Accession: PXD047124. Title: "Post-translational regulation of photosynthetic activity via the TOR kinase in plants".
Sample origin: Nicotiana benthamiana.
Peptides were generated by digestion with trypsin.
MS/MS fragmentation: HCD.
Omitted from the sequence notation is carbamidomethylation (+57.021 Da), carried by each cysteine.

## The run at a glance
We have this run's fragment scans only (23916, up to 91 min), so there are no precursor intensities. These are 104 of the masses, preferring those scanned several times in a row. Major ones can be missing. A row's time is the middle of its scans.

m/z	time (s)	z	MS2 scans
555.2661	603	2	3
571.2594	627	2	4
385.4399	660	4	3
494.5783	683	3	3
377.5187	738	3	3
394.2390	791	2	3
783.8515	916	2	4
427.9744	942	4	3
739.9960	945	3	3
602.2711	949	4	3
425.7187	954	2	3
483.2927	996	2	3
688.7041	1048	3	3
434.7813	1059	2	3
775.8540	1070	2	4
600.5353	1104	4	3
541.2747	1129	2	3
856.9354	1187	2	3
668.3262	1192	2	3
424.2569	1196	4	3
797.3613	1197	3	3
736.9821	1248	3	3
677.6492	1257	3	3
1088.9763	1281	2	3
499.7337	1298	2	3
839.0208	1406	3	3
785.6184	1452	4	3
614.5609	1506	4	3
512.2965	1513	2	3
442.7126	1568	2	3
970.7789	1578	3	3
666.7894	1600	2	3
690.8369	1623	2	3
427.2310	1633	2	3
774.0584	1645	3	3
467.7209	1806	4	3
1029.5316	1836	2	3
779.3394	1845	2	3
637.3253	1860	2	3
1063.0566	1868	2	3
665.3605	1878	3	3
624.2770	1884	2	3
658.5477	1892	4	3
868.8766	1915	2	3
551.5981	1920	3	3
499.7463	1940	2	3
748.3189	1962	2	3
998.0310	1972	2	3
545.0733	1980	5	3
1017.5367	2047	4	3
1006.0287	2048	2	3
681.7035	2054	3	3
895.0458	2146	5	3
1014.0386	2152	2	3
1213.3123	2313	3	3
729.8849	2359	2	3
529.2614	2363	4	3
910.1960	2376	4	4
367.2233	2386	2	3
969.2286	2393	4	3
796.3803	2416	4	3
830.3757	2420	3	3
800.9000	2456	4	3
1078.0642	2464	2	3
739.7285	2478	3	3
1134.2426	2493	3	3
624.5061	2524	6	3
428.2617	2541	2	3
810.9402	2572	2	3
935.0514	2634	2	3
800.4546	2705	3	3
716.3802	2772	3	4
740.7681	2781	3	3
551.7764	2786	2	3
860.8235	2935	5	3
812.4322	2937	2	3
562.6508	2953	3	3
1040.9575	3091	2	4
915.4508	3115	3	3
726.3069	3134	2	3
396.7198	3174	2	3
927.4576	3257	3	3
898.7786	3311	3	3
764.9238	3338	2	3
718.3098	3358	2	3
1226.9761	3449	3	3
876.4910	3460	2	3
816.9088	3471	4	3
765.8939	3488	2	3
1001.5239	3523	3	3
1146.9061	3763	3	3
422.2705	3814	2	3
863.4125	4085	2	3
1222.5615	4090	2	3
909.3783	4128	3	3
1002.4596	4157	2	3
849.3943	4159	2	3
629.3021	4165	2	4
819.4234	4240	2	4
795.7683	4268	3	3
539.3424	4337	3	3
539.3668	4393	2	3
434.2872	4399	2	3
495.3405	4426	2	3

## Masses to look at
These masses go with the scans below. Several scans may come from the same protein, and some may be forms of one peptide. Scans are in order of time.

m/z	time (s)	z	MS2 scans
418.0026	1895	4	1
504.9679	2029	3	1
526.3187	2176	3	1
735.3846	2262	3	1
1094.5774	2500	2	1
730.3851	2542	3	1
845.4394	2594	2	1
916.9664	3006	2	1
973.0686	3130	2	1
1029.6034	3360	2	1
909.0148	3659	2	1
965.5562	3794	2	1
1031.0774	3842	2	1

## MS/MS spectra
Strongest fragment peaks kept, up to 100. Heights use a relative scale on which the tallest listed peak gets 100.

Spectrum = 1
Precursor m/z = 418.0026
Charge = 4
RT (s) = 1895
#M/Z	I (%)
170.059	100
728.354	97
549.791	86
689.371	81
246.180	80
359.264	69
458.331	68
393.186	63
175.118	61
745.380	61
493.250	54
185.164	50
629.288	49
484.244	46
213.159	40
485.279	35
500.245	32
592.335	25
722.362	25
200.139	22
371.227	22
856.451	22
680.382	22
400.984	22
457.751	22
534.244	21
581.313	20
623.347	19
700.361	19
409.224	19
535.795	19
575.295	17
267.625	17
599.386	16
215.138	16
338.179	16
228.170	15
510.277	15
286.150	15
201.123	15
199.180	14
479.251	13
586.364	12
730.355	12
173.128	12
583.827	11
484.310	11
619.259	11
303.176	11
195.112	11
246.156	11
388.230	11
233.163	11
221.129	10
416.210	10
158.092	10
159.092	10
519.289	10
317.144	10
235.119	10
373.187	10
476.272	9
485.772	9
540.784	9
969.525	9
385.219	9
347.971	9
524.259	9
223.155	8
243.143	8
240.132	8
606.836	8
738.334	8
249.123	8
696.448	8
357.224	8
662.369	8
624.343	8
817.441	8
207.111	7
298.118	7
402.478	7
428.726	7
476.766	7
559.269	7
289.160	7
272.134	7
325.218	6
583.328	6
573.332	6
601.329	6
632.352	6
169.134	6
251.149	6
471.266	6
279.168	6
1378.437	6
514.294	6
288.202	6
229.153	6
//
Plausible peptides:
* REVDEVKELIVIVK (confident)
Interpreted peaks:
* 228.170 = y2-H2O
* 229.153 = y2-NH3
* 246.180 = y2
* 286.150 = b2
* 357.224 = a3
* 359.264 = y3
* 371.227 = internal KEL
* 385.219 = b3
* 428.726 = b7(2+)
* 458.331 = y4
* 484.244 = b8-H2O(2+)
* 484.310 = internal KELI
* 493.250 = b8(2+)
* 500.245 = b4
* 540.784 = b9-H2O(2+)
* 549.791 = b9(2+)
* 629.288 = b5
* 700.361 = a6
* 728.354 = b6
* 856.451 = b7

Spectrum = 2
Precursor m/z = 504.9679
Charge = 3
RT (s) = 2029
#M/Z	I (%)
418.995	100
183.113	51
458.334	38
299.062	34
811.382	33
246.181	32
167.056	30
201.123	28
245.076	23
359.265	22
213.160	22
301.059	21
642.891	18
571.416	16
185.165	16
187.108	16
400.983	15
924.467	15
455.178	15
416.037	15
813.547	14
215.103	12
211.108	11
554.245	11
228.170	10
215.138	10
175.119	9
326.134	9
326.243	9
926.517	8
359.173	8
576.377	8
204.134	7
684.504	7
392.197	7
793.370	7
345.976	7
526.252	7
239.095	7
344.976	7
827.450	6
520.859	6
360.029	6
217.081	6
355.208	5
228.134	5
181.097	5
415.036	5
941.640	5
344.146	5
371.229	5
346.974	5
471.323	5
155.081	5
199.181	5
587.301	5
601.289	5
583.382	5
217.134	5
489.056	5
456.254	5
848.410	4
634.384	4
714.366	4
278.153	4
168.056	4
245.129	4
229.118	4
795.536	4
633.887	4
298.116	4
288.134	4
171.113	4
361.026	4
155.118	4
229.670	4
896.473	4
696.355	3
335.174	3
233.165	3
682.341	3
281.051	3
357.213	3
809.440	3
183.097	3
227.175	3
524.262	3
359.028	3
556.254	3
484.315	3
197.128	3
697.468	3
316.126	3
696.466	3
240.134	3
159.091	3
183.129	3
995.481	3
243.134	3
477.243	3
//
Against scan 1, the neutral mass is about 156.10 Da lighter. Shared peaks include scan 1's y2, y3 and y4. Shifted by that mass: that scan's b3 to 229.118 (b2 here), b4 to 344.146 (b3 here).
Plausible peptides:
* EVDEVKELIVIVK (confident)
Interpreted peaks:
* 201.123 = a2
* 211.108 = b2-H2O
* 228.170 = y2-H2O
* 229.118 = b2
* 229.670 = y4(2+)
* 246.181 = y2
* 326.134 = b3-H2O
* 326.243 = internal LIV
* 344.146 = b3
* 357.213 = internal EVK
* 359.265 = y3
* 371.229 = internal KEL
* 455.178 = b4-H2O
* 458.334 = y4
* 471.323 = y8(2+)
* 484.315 = internal KELI
* 520.859 = y9(2+)
* 554.245 = b5-H2O
* 571.416 = y5
* 576.377 = y10-H2O(2+)
* 633.887 = y11-H2O(2+)
* 634.384 = y11-NH3(2+)
* 642.891 = y11(2+)
* 682.341 = b6-H2O
* 684.504 = y6
* 795.536 = y7-H2O
* 811.382 = b7-H2O
* 813.547 = y7
* 924.467 = b8-H2O
* 941.640 = y8

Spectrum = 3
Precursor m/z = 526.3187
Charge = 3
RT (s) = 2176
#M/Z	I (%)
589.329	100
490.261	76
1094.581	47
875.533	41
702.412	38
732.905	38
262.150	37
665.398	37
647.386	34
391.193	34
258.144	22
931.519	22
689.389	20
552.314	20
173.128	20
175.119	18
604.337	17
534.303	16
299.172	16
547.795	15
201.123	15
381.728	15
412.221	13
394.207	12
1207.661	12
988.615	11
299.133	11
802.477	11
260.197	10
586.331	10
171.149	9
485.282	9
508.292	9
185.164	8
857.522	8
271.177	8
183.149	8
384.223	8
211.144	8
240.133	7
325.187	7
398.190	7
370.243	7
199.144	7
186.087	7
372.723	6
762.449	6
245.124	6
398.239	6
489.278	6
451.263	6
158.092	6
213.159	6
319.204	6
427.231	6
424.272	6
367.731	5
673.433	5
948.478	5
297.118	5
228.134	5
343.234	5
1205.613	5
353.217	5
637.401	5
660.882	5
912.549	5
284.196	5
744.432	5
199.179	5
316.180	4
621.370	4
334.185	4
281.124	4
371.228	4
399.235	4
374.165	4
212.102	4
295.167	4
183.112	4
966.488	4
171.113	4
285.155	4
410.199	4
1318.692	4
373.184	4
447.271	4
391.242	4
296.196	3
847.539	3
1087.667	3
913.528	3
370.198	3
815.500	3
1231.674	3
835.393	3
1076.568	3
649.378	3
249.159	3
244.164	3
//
Plausible peptides:
* SILHTIPLIVVESR (confident)
Interpreted peaks:
* 158.092 = y1-NH3
* 171.149 = internal VV-CO
* 173.128 = a2
* 175.119 = y1
* 183.112 = b2-H2O
* 183.149 = internal IP-CO
* 185.164 = internal IV-CO
* 199.144 = internal VV
* 201.123 = b2
* 211.144 = internal IP
* 213.159 = internal IV
* 245.124 = y2-NH3
* 262.150 = y2
* 295.167 = y5(2+)
* 296.196 = b3-H2O
* 372.723 = b7-H2O(2+)
* 373.184 = y3-H2O
* 374.165 = y3-NH3
* 381.728 = b7(2+)
* 391.193 = y3
* 451.263 = b4
* 490.261 = y4
* 534.303 = b5-H2O
* 552.314 = b5
* 589.329 = y5
* 637.401 = a6
* 647.386 = b6-H2O
* 665.398 = b6
* 702.412 = y6
* 744.432 = b7-H2O
* 762.449 = b7
* 815.500 = y7
* 847.539 = a8
* 857.522 = b8-H2O
* 875.533 = b8
* 912.549 = y8
* 988.615 = b9

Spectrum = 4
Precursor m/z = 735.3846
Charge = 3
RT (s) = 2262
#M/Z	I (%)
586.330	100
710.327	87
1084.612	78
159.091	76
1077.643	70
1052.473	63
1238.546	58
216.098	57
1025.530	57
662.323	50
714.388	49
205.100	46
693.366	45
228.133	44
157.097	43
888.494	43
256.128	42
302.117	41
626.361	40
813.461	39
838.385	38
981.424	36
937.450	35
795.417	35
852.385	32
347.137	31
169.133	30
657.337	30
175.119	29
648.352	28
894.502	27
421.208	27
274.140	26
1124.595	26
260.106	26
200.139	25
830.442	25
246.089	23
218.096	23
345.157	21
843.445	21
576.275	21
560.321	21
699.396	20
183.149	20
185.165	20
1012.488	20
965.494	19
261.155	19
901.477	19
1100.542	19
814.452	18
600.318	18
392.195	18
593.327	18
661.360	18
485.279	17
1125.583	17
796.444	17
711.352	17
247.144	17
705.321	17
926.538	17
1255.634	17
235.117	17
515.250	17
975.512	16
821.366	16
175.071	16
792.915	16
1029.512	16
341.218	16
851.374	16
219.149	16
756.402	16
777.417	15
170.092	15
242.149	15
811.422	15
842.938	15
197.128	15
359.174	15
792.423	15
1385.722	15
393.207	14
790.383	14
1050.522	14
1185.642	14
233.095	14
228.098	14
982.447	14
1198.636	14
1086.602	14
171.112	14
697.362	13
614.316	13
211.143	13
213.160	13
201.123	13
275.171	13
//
Plausible peptides:
* SSVFVTPTPGM[Oxidation]PVSQIWVQK (probable)
Interpreted peaks:
* 159.091 = imm W
* 175.071 = b2
* 256.128 = b3-H2O
* 274.140 = b3
* 275.171 = y2
* 421.208 = b4
* 485.279 = y8-H2O(2+)
* 560.321 = y4
* 693.366 = y12(2+)
* 792.423 = y14(2+)
* 842.938 = y15(2+)
* 843.445 = y15(2+) isotope
* 888.494 = y7
* 1084.612 = y9
* 1385.722 = y12

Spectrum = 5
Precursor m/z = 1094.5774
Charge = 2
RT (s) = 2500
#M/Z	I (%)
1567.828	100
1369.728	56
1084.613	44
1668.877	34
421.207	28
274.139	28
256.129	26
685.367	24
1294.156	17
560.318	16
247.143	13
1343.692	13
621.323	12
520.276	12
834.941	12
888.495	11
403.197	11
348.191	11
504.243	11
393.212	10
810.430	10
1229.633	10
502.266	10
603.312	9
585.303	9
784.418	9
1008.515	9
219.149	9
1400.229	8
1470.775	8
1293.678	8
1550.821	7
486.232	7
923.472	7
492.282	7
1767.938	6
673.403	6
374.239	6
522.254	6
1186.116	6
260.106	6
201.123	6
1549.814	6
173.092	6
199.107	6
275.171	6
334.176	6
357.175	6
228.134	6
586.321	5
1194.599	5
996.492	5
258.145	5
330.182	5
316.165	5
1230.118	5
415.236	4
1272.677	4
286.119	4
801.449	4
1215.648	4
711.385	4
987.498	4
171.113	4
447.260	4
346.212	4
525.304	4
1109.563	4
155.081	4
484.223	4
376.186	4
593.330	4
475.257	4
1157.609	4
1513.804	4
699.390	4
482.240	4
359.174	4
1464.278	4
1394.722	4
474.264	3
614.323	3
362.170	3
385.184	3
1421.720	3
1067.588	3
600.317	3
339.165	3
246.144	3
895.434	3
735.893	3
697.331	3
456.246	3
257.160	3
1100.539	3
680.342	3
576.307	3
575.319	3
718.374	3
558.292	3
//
Compared with scan 4, the neutral mass is about 15.99 Da lighter. The peaks in common include that scan's b3, b4, y2, y4, y7 and y9. Shifted by that mass, divided by the ion's charge: that scan's y12 to 1369.728, y12(2+) to 685.367, y14(2+) to 784.418, y15(2+) to 834.941.
Plausible peptides:
* SSVFVTPTPGMPVSQIWVQK (confident)
Interpreted peaks:
* 155.081 = internal PG
* 171.113 = internal TP-CO
* 199.107 = internal TP
* 201.123 = internal VT
* 219.149 = internal VF-CO
* 228.134 = internal VQ
* 246.144 = a3
* 247.143 = internal VF
* 256.129 = b3-H2O
* 257.160 = y2-H2O
* 258.145 = y2-NH3
* 274.139 = b3
* 275.171 = y2
* 286.119 = internal PGM
* 316.165 = internal SVF-H2O
* 330.182 = internal FVT-H2O
* 334.176 = internal SVF
* 346.212 = internal VFV
* 348.191 = internal FVT
* 374.239 = y3
* 393.212 = a4
* 403.197 = b4-H2O
* 421.207 = b4
* 447.260 = internal VFVT
* 482.240 = internal PGMPV
* 484.223 = internal PTPGM
* 492.282 = a5
* 502.266 = b5-H2O
* 520.276 = b5
* 525.304 = internal PVSQI
* 560.318 = y4
* 593.330 = a6
* 603.312 = b6-H2O
* 621.323 = b6
* 673.403 = y5
* 685.367 = y12(2+)
* 711.385 = internal PVSQIW
* 718.374 = b7
* 735.893 = y13(2+)
* 784.418 = y14(2+)
* 834.941 = y15(2+)
* 888.495 = y7
* 1067.588 = y9-NH3
* 1084.613 = y9
* 1215.648 = y10
* 1272.677 = y11
* 1369.728 = y12
* 1470.775 = y13
* 1549.814 = y14-H2O
* 1550.821 = y14-H2O isotope
* 1567.828 = y14
* 1668.877 = y15
* 1767.938 = y16

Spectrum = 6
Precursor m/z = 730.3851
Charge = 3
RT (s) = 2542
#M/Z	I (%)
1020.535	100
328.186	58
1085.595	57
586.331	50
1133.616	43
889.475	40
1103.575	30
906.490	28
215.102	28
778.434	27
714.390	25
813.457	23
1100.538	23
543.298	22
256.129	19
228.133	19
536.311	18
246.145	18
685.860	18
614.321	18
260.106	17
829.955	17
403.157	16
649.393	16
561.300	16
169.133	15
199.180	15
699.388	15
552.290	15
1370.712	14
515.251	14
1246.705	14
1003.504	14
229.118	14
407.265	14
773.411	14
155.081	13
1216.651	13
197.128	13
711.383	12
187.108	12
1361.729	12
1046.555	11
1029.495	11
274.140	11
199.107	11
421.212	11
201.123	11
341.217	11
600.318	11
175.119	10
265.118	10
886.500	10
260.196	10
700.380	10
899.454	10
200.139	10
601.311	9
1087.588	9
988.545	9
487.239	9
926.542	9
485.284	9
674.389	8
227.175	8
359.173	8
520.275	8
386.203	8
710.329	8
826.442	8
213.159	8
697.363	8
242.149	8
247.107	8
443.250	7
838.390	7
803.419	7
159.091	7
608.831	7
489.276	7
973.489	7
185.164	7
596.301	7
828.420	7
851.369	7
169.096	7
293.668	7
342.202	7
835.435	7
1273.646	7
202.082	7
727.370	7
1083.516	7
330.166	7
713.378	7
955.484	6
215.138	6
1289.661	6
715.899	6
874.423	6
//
Compared with scan 5, the neutral mass is about 0.99 Da heavier. Recurring here: that scan's b3, b4 and b5. Moved by the same mass: scan 5's y4 to 561.300, y5 to 674.389, y7 to 889.475, y9 to 1085.595, y10 to 1216.651.
Plausible peptides:
* SSVFVTPTPGMPVSQIWVQ[Deamidated]K (confident)
Interpreted peaks:
* 159.091 = imm W
* 246.145 = a3
* 256.129 = b3-H2O
* 274.140 = b3
* 421.212 = b4
* 520.275 = b5
* 543.298 = y9(2+)
* 561.300 = y4
* 600.318 = y10-NH3(2+)
* 608.831 = y10(2+)
* 674.389 = y5
* 685.860 = y12(2+)
* 700.380 = b7-H2O
* 711.383 = internal PVSQIW
* 727.370 = y13-H2O(2+)
* 826.442 = y15-H2O(2+)
* 835.435 = y15(2+)
* 889.475 = y7
* 955.484 = b10-H2O
* 973.489 = b10
* 988.545 = y8
* 1085.595 = y9
* 1216.651 = y10
* 1273.646 = y11
* 1370.712 = y12

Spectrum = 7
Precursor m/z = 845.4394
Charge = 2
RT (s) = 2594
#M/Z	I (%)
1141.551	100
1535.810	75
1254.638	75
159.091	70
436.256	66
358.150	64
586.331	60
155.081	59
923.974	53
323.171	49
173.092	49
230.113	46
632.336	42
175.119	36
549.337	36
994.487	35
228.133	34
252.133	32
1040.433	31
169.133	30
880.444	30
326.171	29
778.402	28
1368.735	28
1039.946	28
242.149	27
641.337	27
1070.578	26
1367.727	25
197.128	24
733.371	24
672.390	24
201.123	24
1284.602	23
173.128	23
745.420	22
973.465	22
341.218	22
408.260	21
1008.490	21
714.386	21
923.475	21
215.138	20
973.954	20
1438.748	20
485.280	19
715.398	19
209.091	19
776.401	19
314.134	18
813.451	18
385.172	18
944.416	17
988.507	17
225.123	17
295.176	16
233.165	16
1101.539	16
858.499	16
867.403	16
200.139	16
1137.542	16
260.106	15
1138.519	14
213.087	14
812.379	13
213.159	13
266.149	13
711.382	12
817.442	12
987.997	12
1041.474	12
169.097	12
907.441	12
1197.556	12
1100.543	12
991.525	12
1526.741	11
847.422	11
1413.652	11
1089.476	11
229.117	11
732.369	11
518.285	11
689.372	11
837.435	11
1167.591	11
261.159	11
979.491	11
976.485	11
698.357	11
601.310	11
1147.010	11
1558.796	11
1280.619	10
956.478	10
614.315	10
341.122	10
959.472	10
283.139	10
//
Plausible peptides:
* GPPALIFNFSQLEEK (probable)
Interpreted peaks:
* 155.081 = b2
* 252.133 = b3
* 266.149 = internal PPA
* 295.176 = a4
* 323.171 = b4
* 408.260 = a5
* 436.256 = b5
* 518.285 = y4
* 549.337 = b6
* 733.371 = y6
* 880.444 = y7
* 976.485 = y8-H2O
* 994.487 = y8
* 1141.551 = y9
* 1254.638 = y10
* 1367.727 = y11
* 1368.735 = y11 isotope
* 1438.748 = y12
* 1526.741 = b14-NH3
* 1535.810 = y13

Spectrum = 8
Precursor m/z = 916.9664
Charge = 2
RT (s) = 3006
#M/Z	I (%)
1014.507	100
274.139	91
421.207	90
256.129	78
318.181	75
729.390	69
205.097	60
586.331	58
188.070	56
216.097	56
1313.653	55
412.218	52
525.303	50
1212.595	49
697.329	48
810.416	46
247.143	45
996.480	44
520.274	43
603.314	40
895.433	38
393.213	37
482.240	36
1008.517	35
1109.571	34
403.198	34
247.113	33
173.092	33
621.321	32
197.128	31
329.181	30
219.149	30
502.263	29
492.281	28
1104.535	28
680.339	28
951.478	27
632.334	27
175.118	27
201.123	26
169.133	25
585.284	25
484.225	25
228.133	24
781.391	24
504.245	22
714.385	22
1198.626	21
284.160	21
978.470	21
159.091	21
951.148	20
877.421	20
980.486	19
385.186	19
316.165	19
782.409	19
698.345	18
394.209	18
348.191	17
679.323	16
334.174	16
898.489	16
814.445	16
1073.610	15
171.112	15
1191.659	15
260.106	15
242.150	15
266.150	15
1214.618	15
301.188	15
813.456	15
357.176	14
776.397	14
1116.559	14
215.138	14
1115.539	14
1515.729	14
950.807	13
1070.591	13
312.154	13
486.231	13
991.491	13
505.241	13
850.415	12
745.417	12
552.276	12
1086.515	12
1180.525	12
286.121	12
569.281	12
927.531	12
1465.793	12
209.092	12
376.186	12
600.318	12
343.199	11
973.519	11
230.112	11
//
Compared with scan 5, this peptide measures about 355.22 Da lighter. Recurring here: scan 5's b3, b4, b5 and b6. Shifted by that mass: scan 5's y4 to 205.097 (y1 here), y5 to 318.181 (y2 here), y9 to 729.390 (y6 here), y12 to 1014.507 (y9 here), y13 to 1115.539 (y10 here).
Plausible peptides:
* SSVFVTPTPGMPVSQIW (confident)
Interpreted peaks:
* 159.091 = imm W
* 205.097 = y1
* 256.129 = b3-H2O
* 266.150 = internal PVS-H2O
* 274.139 = b3
* 284.160 = internal PVS
* 286.121 = internal PGM
* 316.165 = internal SVF-H2O
* 318.181 = y2
* 329.181 = internal SQI
* 334.174 = internal SVF
* 348.191 = internal FVT
* 385.186 = internal GMPV
* 393.213 = a4
* 403.198 = b4-H2O
* 412.218 = internal PVSQ
* 421.207 = b4
* 482.240 = internal PGMPV
* 492.281 = a5
* 502.263 = b5-H2O
* 520.274 = b5
* 525.303 = internal PVSQI
* 603.314 = b6-H2O
* 621.321 = b6
* 632.334 = y5
* 729.390 = y6
* 996.480 = y9-H2O
* 1014.507 = y9
* 1086.515 = b11-H2O
* 1104.535 = b11
* 1115.539 = y10
* 1212.595 = y11
* 1313.653 = y12
* 1515.729 = b15

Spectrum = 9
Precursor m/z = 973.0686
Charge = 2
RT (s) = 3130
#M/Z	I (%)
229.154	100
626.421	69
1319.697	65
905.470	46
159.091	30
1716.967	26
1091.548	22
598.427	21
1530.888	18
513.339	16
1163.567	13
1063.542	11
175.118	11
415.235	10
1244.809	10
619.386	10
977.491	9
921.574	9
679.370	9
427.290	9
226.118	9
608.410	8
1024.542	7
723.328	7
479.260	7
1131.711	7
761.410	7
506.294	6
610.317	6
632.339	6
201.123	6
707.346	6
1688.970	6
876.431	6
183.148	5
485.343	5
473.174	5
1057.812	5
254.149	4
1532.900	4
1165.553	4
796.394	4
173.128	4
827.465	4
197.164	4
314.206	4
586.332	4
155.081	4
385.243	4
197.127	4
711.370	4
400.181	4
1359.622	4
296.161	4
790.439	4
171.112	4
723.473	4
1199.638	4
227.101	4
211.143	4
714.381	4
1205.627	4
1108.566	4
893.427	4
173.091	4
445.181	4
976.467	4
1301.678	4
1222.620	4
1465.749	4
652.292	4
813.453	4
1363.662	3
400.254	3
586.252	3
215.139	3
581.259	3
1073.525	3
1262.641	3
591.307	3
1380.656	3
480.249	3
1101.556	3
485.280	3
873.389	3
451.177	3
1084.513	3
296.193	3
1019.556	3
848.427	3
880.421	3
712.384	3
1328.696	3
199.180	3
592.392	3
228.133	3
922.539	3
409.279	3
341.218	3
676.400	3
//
Plausible peptides:
* KASLLLPPTPILGGGDWPL (probable)
Interpreted peaks:
* 159.091 = imm W
* 171.112 = internal LG
* 173.128 = internal SL-CO
* 201.123 = internal SL
* 211.143 = y2-H2O
* 228.133 = internal LGG
* 229.154 = y2
* 296.161 = internal PPT
* 314.206 = internal SLL
* 341.218 = internal ILGG
* 385.243 = internal ASLL
* 400.254 = b4
* 415.235 = y3
* 427.290 = internal SLLL
* 485.343 = a5
* 506.294 = internal PPTPI
* 513.339 = b5
* 598.427 = a6
* 608.410 = b6-H2O
* 626.421 = b6
* 723.473 = b7
* 796.394 = y8-H2O
* 921.574 = b9
* 1024.542 = y10
* 1131.711 = b11
* 1301.678 = y13-H2O
* 1319.697 = y13
* 1530.888 = b16
* 1688.970 = a17
* 1716.967 = b17

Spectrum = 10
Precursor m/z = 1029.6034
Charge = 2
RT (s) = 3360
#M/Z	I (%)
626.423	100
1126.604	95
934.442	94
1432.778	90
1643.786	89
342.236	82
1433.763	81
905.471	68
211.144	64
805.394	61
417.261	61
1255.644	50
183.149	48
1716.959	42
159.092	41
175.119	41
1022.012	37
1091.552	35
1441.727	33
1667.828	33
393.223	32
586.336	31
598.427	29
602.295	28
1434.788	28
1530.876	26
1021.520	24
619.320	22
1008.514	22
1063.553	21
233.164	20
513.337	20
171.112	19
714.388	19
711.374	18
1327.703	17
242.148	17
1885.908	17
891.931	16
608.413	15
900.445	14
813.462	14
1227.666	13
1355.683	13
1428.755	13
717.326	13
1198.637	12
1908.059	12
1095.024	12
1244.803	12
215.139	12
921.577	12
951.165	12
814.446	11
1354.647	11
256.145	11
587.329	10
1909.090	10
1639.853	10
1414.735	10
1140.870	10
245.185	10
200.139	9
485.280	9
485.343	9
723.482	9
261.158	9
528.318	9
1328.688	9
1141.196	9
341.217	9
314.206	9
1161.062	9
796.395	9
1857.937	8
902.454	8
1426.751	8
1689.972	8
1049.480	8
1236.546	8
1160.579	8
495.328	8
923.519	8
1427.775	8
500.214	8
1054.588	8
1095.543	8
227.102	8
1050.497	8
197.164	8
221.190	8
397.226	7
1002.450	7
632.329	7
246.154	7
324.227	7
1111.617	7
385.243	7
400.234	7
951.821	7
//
Relative to scan 9, the neutral mass is about 113.07 Da heavier. Shared peaks include that scan's b5, b6, b7, b9, b16 and b17. Moved by the same mass: that scan's b11 to 1244.803 (b12 here), y3 to 528.318 (y4 here), y13 to 1432.778 (y14 here).
Plausible peptides:
* KASLLLPPTPILGGGDWPLL (probable)
Interpreted peaks:
* 159.092 = imm W
* 200.139 = b2
* 245.185 = y2
* 314.206 = internal SLL
* 324.227 = y3-H2O
* 341.217 = internal ILGG
* 342.236 = y3
* 385.243 = internal ASLL
* 397.226 = internal WPL
* 485.343 = a5
* 495.328 = b5-H2O
* 513.337 = b5
* 528.318 = y4
* 598.427 = a6
* 608.413 = b6-H2O
* 626.423 = b6
* 723.482 = b7
* 796.395 = y8-H2O
* 921.577 = b9
* 1244.803 = b12
* 1432.778 = y14
* 1530.876 = b16
* 1716.959 = b17
* 1909.090 = b19-H2O

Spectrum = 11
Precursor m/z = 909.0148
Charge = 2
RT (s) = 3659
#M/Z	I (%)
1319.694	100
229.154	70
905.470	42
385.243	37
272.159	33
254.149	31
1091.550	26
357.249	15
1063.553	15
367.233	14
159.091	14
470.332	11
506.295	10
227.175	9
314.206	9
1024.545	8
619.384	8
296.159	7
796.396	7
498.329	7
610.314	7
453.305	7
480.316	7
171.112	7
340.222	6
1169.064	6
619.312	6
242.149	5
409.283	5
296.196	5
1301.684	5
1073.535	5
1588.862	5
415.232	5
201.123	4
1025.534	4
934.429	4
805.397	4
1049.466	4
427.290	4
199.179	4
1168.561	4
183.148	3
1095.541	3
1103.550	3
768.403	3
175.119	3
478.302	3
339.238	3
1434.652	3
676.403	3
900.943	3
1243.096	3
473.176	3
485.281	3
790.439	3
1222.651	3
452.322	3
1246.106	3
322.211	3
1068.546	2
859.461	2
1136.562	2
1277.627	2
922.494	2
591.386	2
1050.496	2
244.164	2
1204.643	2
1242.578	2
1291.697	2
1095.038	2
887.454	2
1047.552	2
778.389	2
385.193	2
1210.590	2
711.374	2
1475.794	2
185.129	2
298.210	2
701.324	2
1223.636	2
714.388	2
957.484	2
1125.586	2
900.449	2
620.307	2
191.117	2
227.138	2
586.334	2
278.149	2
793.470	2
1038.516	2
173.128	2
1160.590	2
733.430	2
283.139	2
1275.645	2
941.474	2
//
Relative to scan 9, this peptide measures about 128.11 Da lighter. Recurring here: scan 9's y2, y3, y10 and y13. Shifted by that mass: scan 9's b9 to 793.470 (b8 here), b17 to 1588.862 (b16 here).
Plausible peptides:
* ASLLLPPTPILGGGDWPL (confident)
Interpreted peaks:
* 159.091 = imm W
* 171.112 = internal LG
* 173.128 = internal SL-CO
* 199.179 = internal LL-CO
* 201.123 = internal SL
* 227.175 = internal LL
* 229.154 = y2
* 244.164 = a3
* 254.149 = b3-H2O
* 272.159 = b3
* 278.149 = internal PPT-H2O
* 296.159 = internal PPT
* 296.196 = internal SLL-H2O
* 314.206 = internal SLL
* 357.249 = a4
* 367.233 = b4-H2O
* 385.243 = b4
* 415.232 = y3
* 427.290 = internal SLLL
* 470.332 = a5
* 480.316 = b5-H2O
* 498.329 = b5
* 506.295 = internal PPTPI
* 701.324 = y7
* 793.470 = b8
* 796.396 = y8-H2O
* 1024.545 = y10
* 1125.586 = y11
* 1204.643 = y12-H2O
* 1222.651 = y12
* 1301.684 = y13-H2O
* 1319.694 = y13
* 1588.862 = b16

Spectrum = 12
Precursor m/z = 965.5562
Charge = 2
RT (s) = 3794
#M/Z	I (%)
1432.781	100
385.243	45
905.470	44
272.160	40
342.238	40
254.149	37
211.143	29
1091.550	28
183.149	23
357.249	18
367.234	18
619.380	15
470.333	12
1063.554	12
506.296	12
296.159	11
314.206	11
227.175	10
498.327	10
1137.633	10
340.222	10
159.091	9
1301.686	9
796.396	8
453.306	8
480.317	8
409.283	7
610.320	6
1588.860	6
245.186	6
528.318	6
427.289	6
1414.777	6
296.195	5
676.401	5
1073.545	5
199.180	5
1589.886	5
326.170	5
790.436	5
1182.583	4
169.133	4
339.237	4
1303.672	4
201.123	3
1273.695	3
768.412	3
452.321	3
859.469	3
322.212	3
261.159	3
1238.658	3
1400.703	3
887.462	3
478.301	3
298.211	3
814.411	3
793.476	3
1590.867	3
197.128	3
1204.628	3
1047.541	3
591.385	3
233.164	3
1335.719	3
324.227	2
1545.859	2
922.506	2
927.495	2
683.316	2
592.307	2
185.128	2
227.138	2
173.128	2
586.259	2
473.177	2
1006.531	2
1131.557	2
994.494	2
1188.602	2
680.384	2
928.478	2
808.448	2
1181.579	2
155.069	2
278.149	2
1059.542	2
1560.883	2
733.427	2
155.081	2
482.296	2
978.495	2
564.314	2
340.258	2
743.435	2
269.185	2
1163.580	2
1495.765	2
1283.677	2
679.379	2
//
Relative to scan 11, this peptide measures about 113.08 Da heavier. Shared peaks include scan 11's b3, b4, b5, b8 and b16. Shifted by that mass: scan 11's y2 to 342.238 (y3 here), y3 to 528.318 (y4 here), y7 to 814.411 (y8 here), y10 to 1137.633 (y11 here), y11 to 1238.658 (y12 here).
Plausible peptides:
* ASLLLPPTPILGGGDWPLL (confident)
Interpreted peaks:
* 159.091 = imm W
* 173.128 = internal SL-CO
* 183.149 = internal LP-CO
* 201.123 = internal SL
* 211.143 = internal LP
* 227.175 = y2-H2O
* 245.186 = y2
* 254.149 = b3-H2O
* 272.160 = b3
* 278.149 = internal PPT-H2O
* 296.159 = internal PPT
* 296.195 = internal SLL-H2O
* 314.206 = internal SLL
* 324.227 = y3-H2O
* 340.258 = internal LLL
* 342.238 = y3
* 357.249 = a4
* 367.234 = b4-H2O
* 385.243 = b4
* 427.289 = internal SLLL
* 470.333 = a5
* 480.317 = b5-H2O
* 498.327 = b5
* 506.296 = internal PPTPI
* 528.318 = y4
* 619.380 = internal PPTPIL
* 793.476 = b8
* 796.396 = y8-H2O
* 814.411 = y8
* 927.495 = y9
* 1137.633 = y11
* 1238.658 = y12
* 1335.719 = y13
* 1414.777 = y14-H2O
* 1432.781 = y14
* 1545.859 = y15
* 1560.883 = a16
* 1588.860 = b16

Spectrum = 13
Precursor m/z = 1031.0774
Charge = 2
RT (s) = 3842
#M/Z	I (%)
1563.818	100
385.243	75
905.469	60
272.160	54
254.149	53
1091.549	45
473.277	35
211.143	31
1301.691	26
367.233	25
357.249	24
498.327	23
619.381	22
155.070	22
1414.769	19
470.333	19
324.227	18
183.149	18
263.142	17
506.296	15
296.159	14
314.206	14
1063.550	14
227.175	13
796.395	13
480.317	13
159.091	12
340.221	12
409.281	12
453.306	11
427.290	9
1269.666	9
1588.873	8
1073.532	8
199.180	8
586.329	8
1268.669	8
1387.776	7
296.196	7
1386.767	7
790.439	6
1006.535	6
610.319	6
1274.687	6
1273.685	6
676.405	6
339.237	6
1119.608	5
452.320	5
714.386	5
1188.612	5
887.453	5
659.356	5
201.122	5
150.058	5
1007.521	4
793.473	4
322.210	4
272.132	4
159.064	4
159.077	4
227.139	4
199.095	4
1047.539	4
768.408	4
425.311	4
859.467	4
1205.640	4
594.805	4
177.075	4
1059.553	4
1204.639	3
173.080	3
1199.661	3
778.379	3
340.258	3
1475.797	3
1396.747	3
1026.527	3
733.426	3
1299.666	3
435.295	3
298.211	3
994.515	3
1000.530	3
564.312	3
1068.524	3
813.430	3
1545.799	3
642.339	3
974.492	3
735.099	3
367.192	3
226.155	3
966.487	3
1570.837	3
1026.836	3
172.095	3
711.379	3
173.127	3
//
Relative to scan 12, this peptide measures about 131.04 Da heavier. The peaks in common include that scan's b3, b4, b5, b8 and b16. Shifted by that mass: scan 12's y3 to 473.277 (y4 here), y4 to 659.356 (y5 here), y11 to 1268.669 (y12 here), y14 to 1563.818 (y15 here).
Plausible peptides:
* ASLLLPPTPILGGGDWPLLM (probable)
Interpreted peaks:
* 150.058 = y1
* 159.077 = b2
* 159.091 = imm W
* 254.149 = b3-H2O
* 263.142 = y2
* 272.160 = b3
* 296.159 = internal PPT
* 296.196 = internal SLL-H2O
* 314.206 = internal SLL
* 324.227 = internal LLP
* 340.258 = internal LLL
* 357.249 = a4
* 367.233 = b4-H2O
* 385.243 = b4
* 427.290 = internal SLLL
* 470.333 = a5
* 473.277 = y4
* 480.317 = b5-H2O
* 498.327 = b5
* 506.296 = internal PPTPI
* 619.381 = internal PPTPIL
* 659.356 = y5
* 793.473 = b8
* 1268.669 = y12
* 1269.666 = y12 isotope
* 1545.799 = y15-H2O
* 1563.818 = y15
* 1588.873 = b16

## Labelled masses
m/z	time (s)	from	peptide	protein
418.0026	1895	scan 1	REVDEVKELIVIVK	Coatomer subunit alpha-1-like (A0AC58RYI8)
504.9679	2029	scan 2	EVDEVKELIVIVK	Coatomer subunit alpha-1-like (A0AC58RYI8)
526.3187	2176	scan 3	SILHTIPLIVVESR	Coatomer subunit alpha-1-like (A0AC58RYI8)
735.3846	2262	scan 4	SSVFVTPTPGM[Oxidation]PVSQIWVQK	Coatomer subunit alpha-1-like (A0AC58RYI8)
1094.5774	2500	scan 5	SSVFVTPTPGMPVSQIWVQK	Coatomer subunit alpha-1-like (A0AC58RYI8)
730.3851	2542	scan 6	SSVFVTPTPGMPVSQIWVQ[Deamidated]K	Coatomer subunit alpha-1-like (A0AC58RYI8)
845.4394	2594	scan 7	GPPALIFNFSQLEEK	Coatomer subunit alpha-1-like (A0AC58RYI8)
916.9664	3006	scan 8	SSVFVTPTPGMPVSQIW	Coatomer subunit alpha-1-like (A0AC58RYI8)
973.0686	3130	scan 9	KASLLLPPTPILGGGDWPL	Coatomer subunit alpha-1-like (A0AC58RYI8)
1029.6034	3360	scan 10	KASLLLPPTPILGGGDWPLL	Coatomer subunit alpha-1-like (A0AC58RYI8)
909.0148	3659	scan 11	ASLLLPPTPILGGGDWPL	Coatomer subunit alpha-1-like (A0AC58RYI8)
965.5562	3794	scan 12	ASLLLPPTPILGGGDWPLL	Coatomer subunit alpha-1-like (A0AC58RYI8)
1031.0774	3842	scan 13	ASLLLPPTPILGGGDWPLLM	Coatomer subunit alpha-1-like (A0AC58RYI8)

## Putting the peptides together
- Scans 1, 2, 3, 4, 5, 6, 7, 8, 9, 10, 11, 12 and 13: 11 peptides of Coatomer subunit alpha-1-like (LOC107817576, A0AC58RYI8, Nicotiana tabacum). These scans cover residues 792-812, 900-919, 993-1007 and 1029-1056 of its 1219 residues.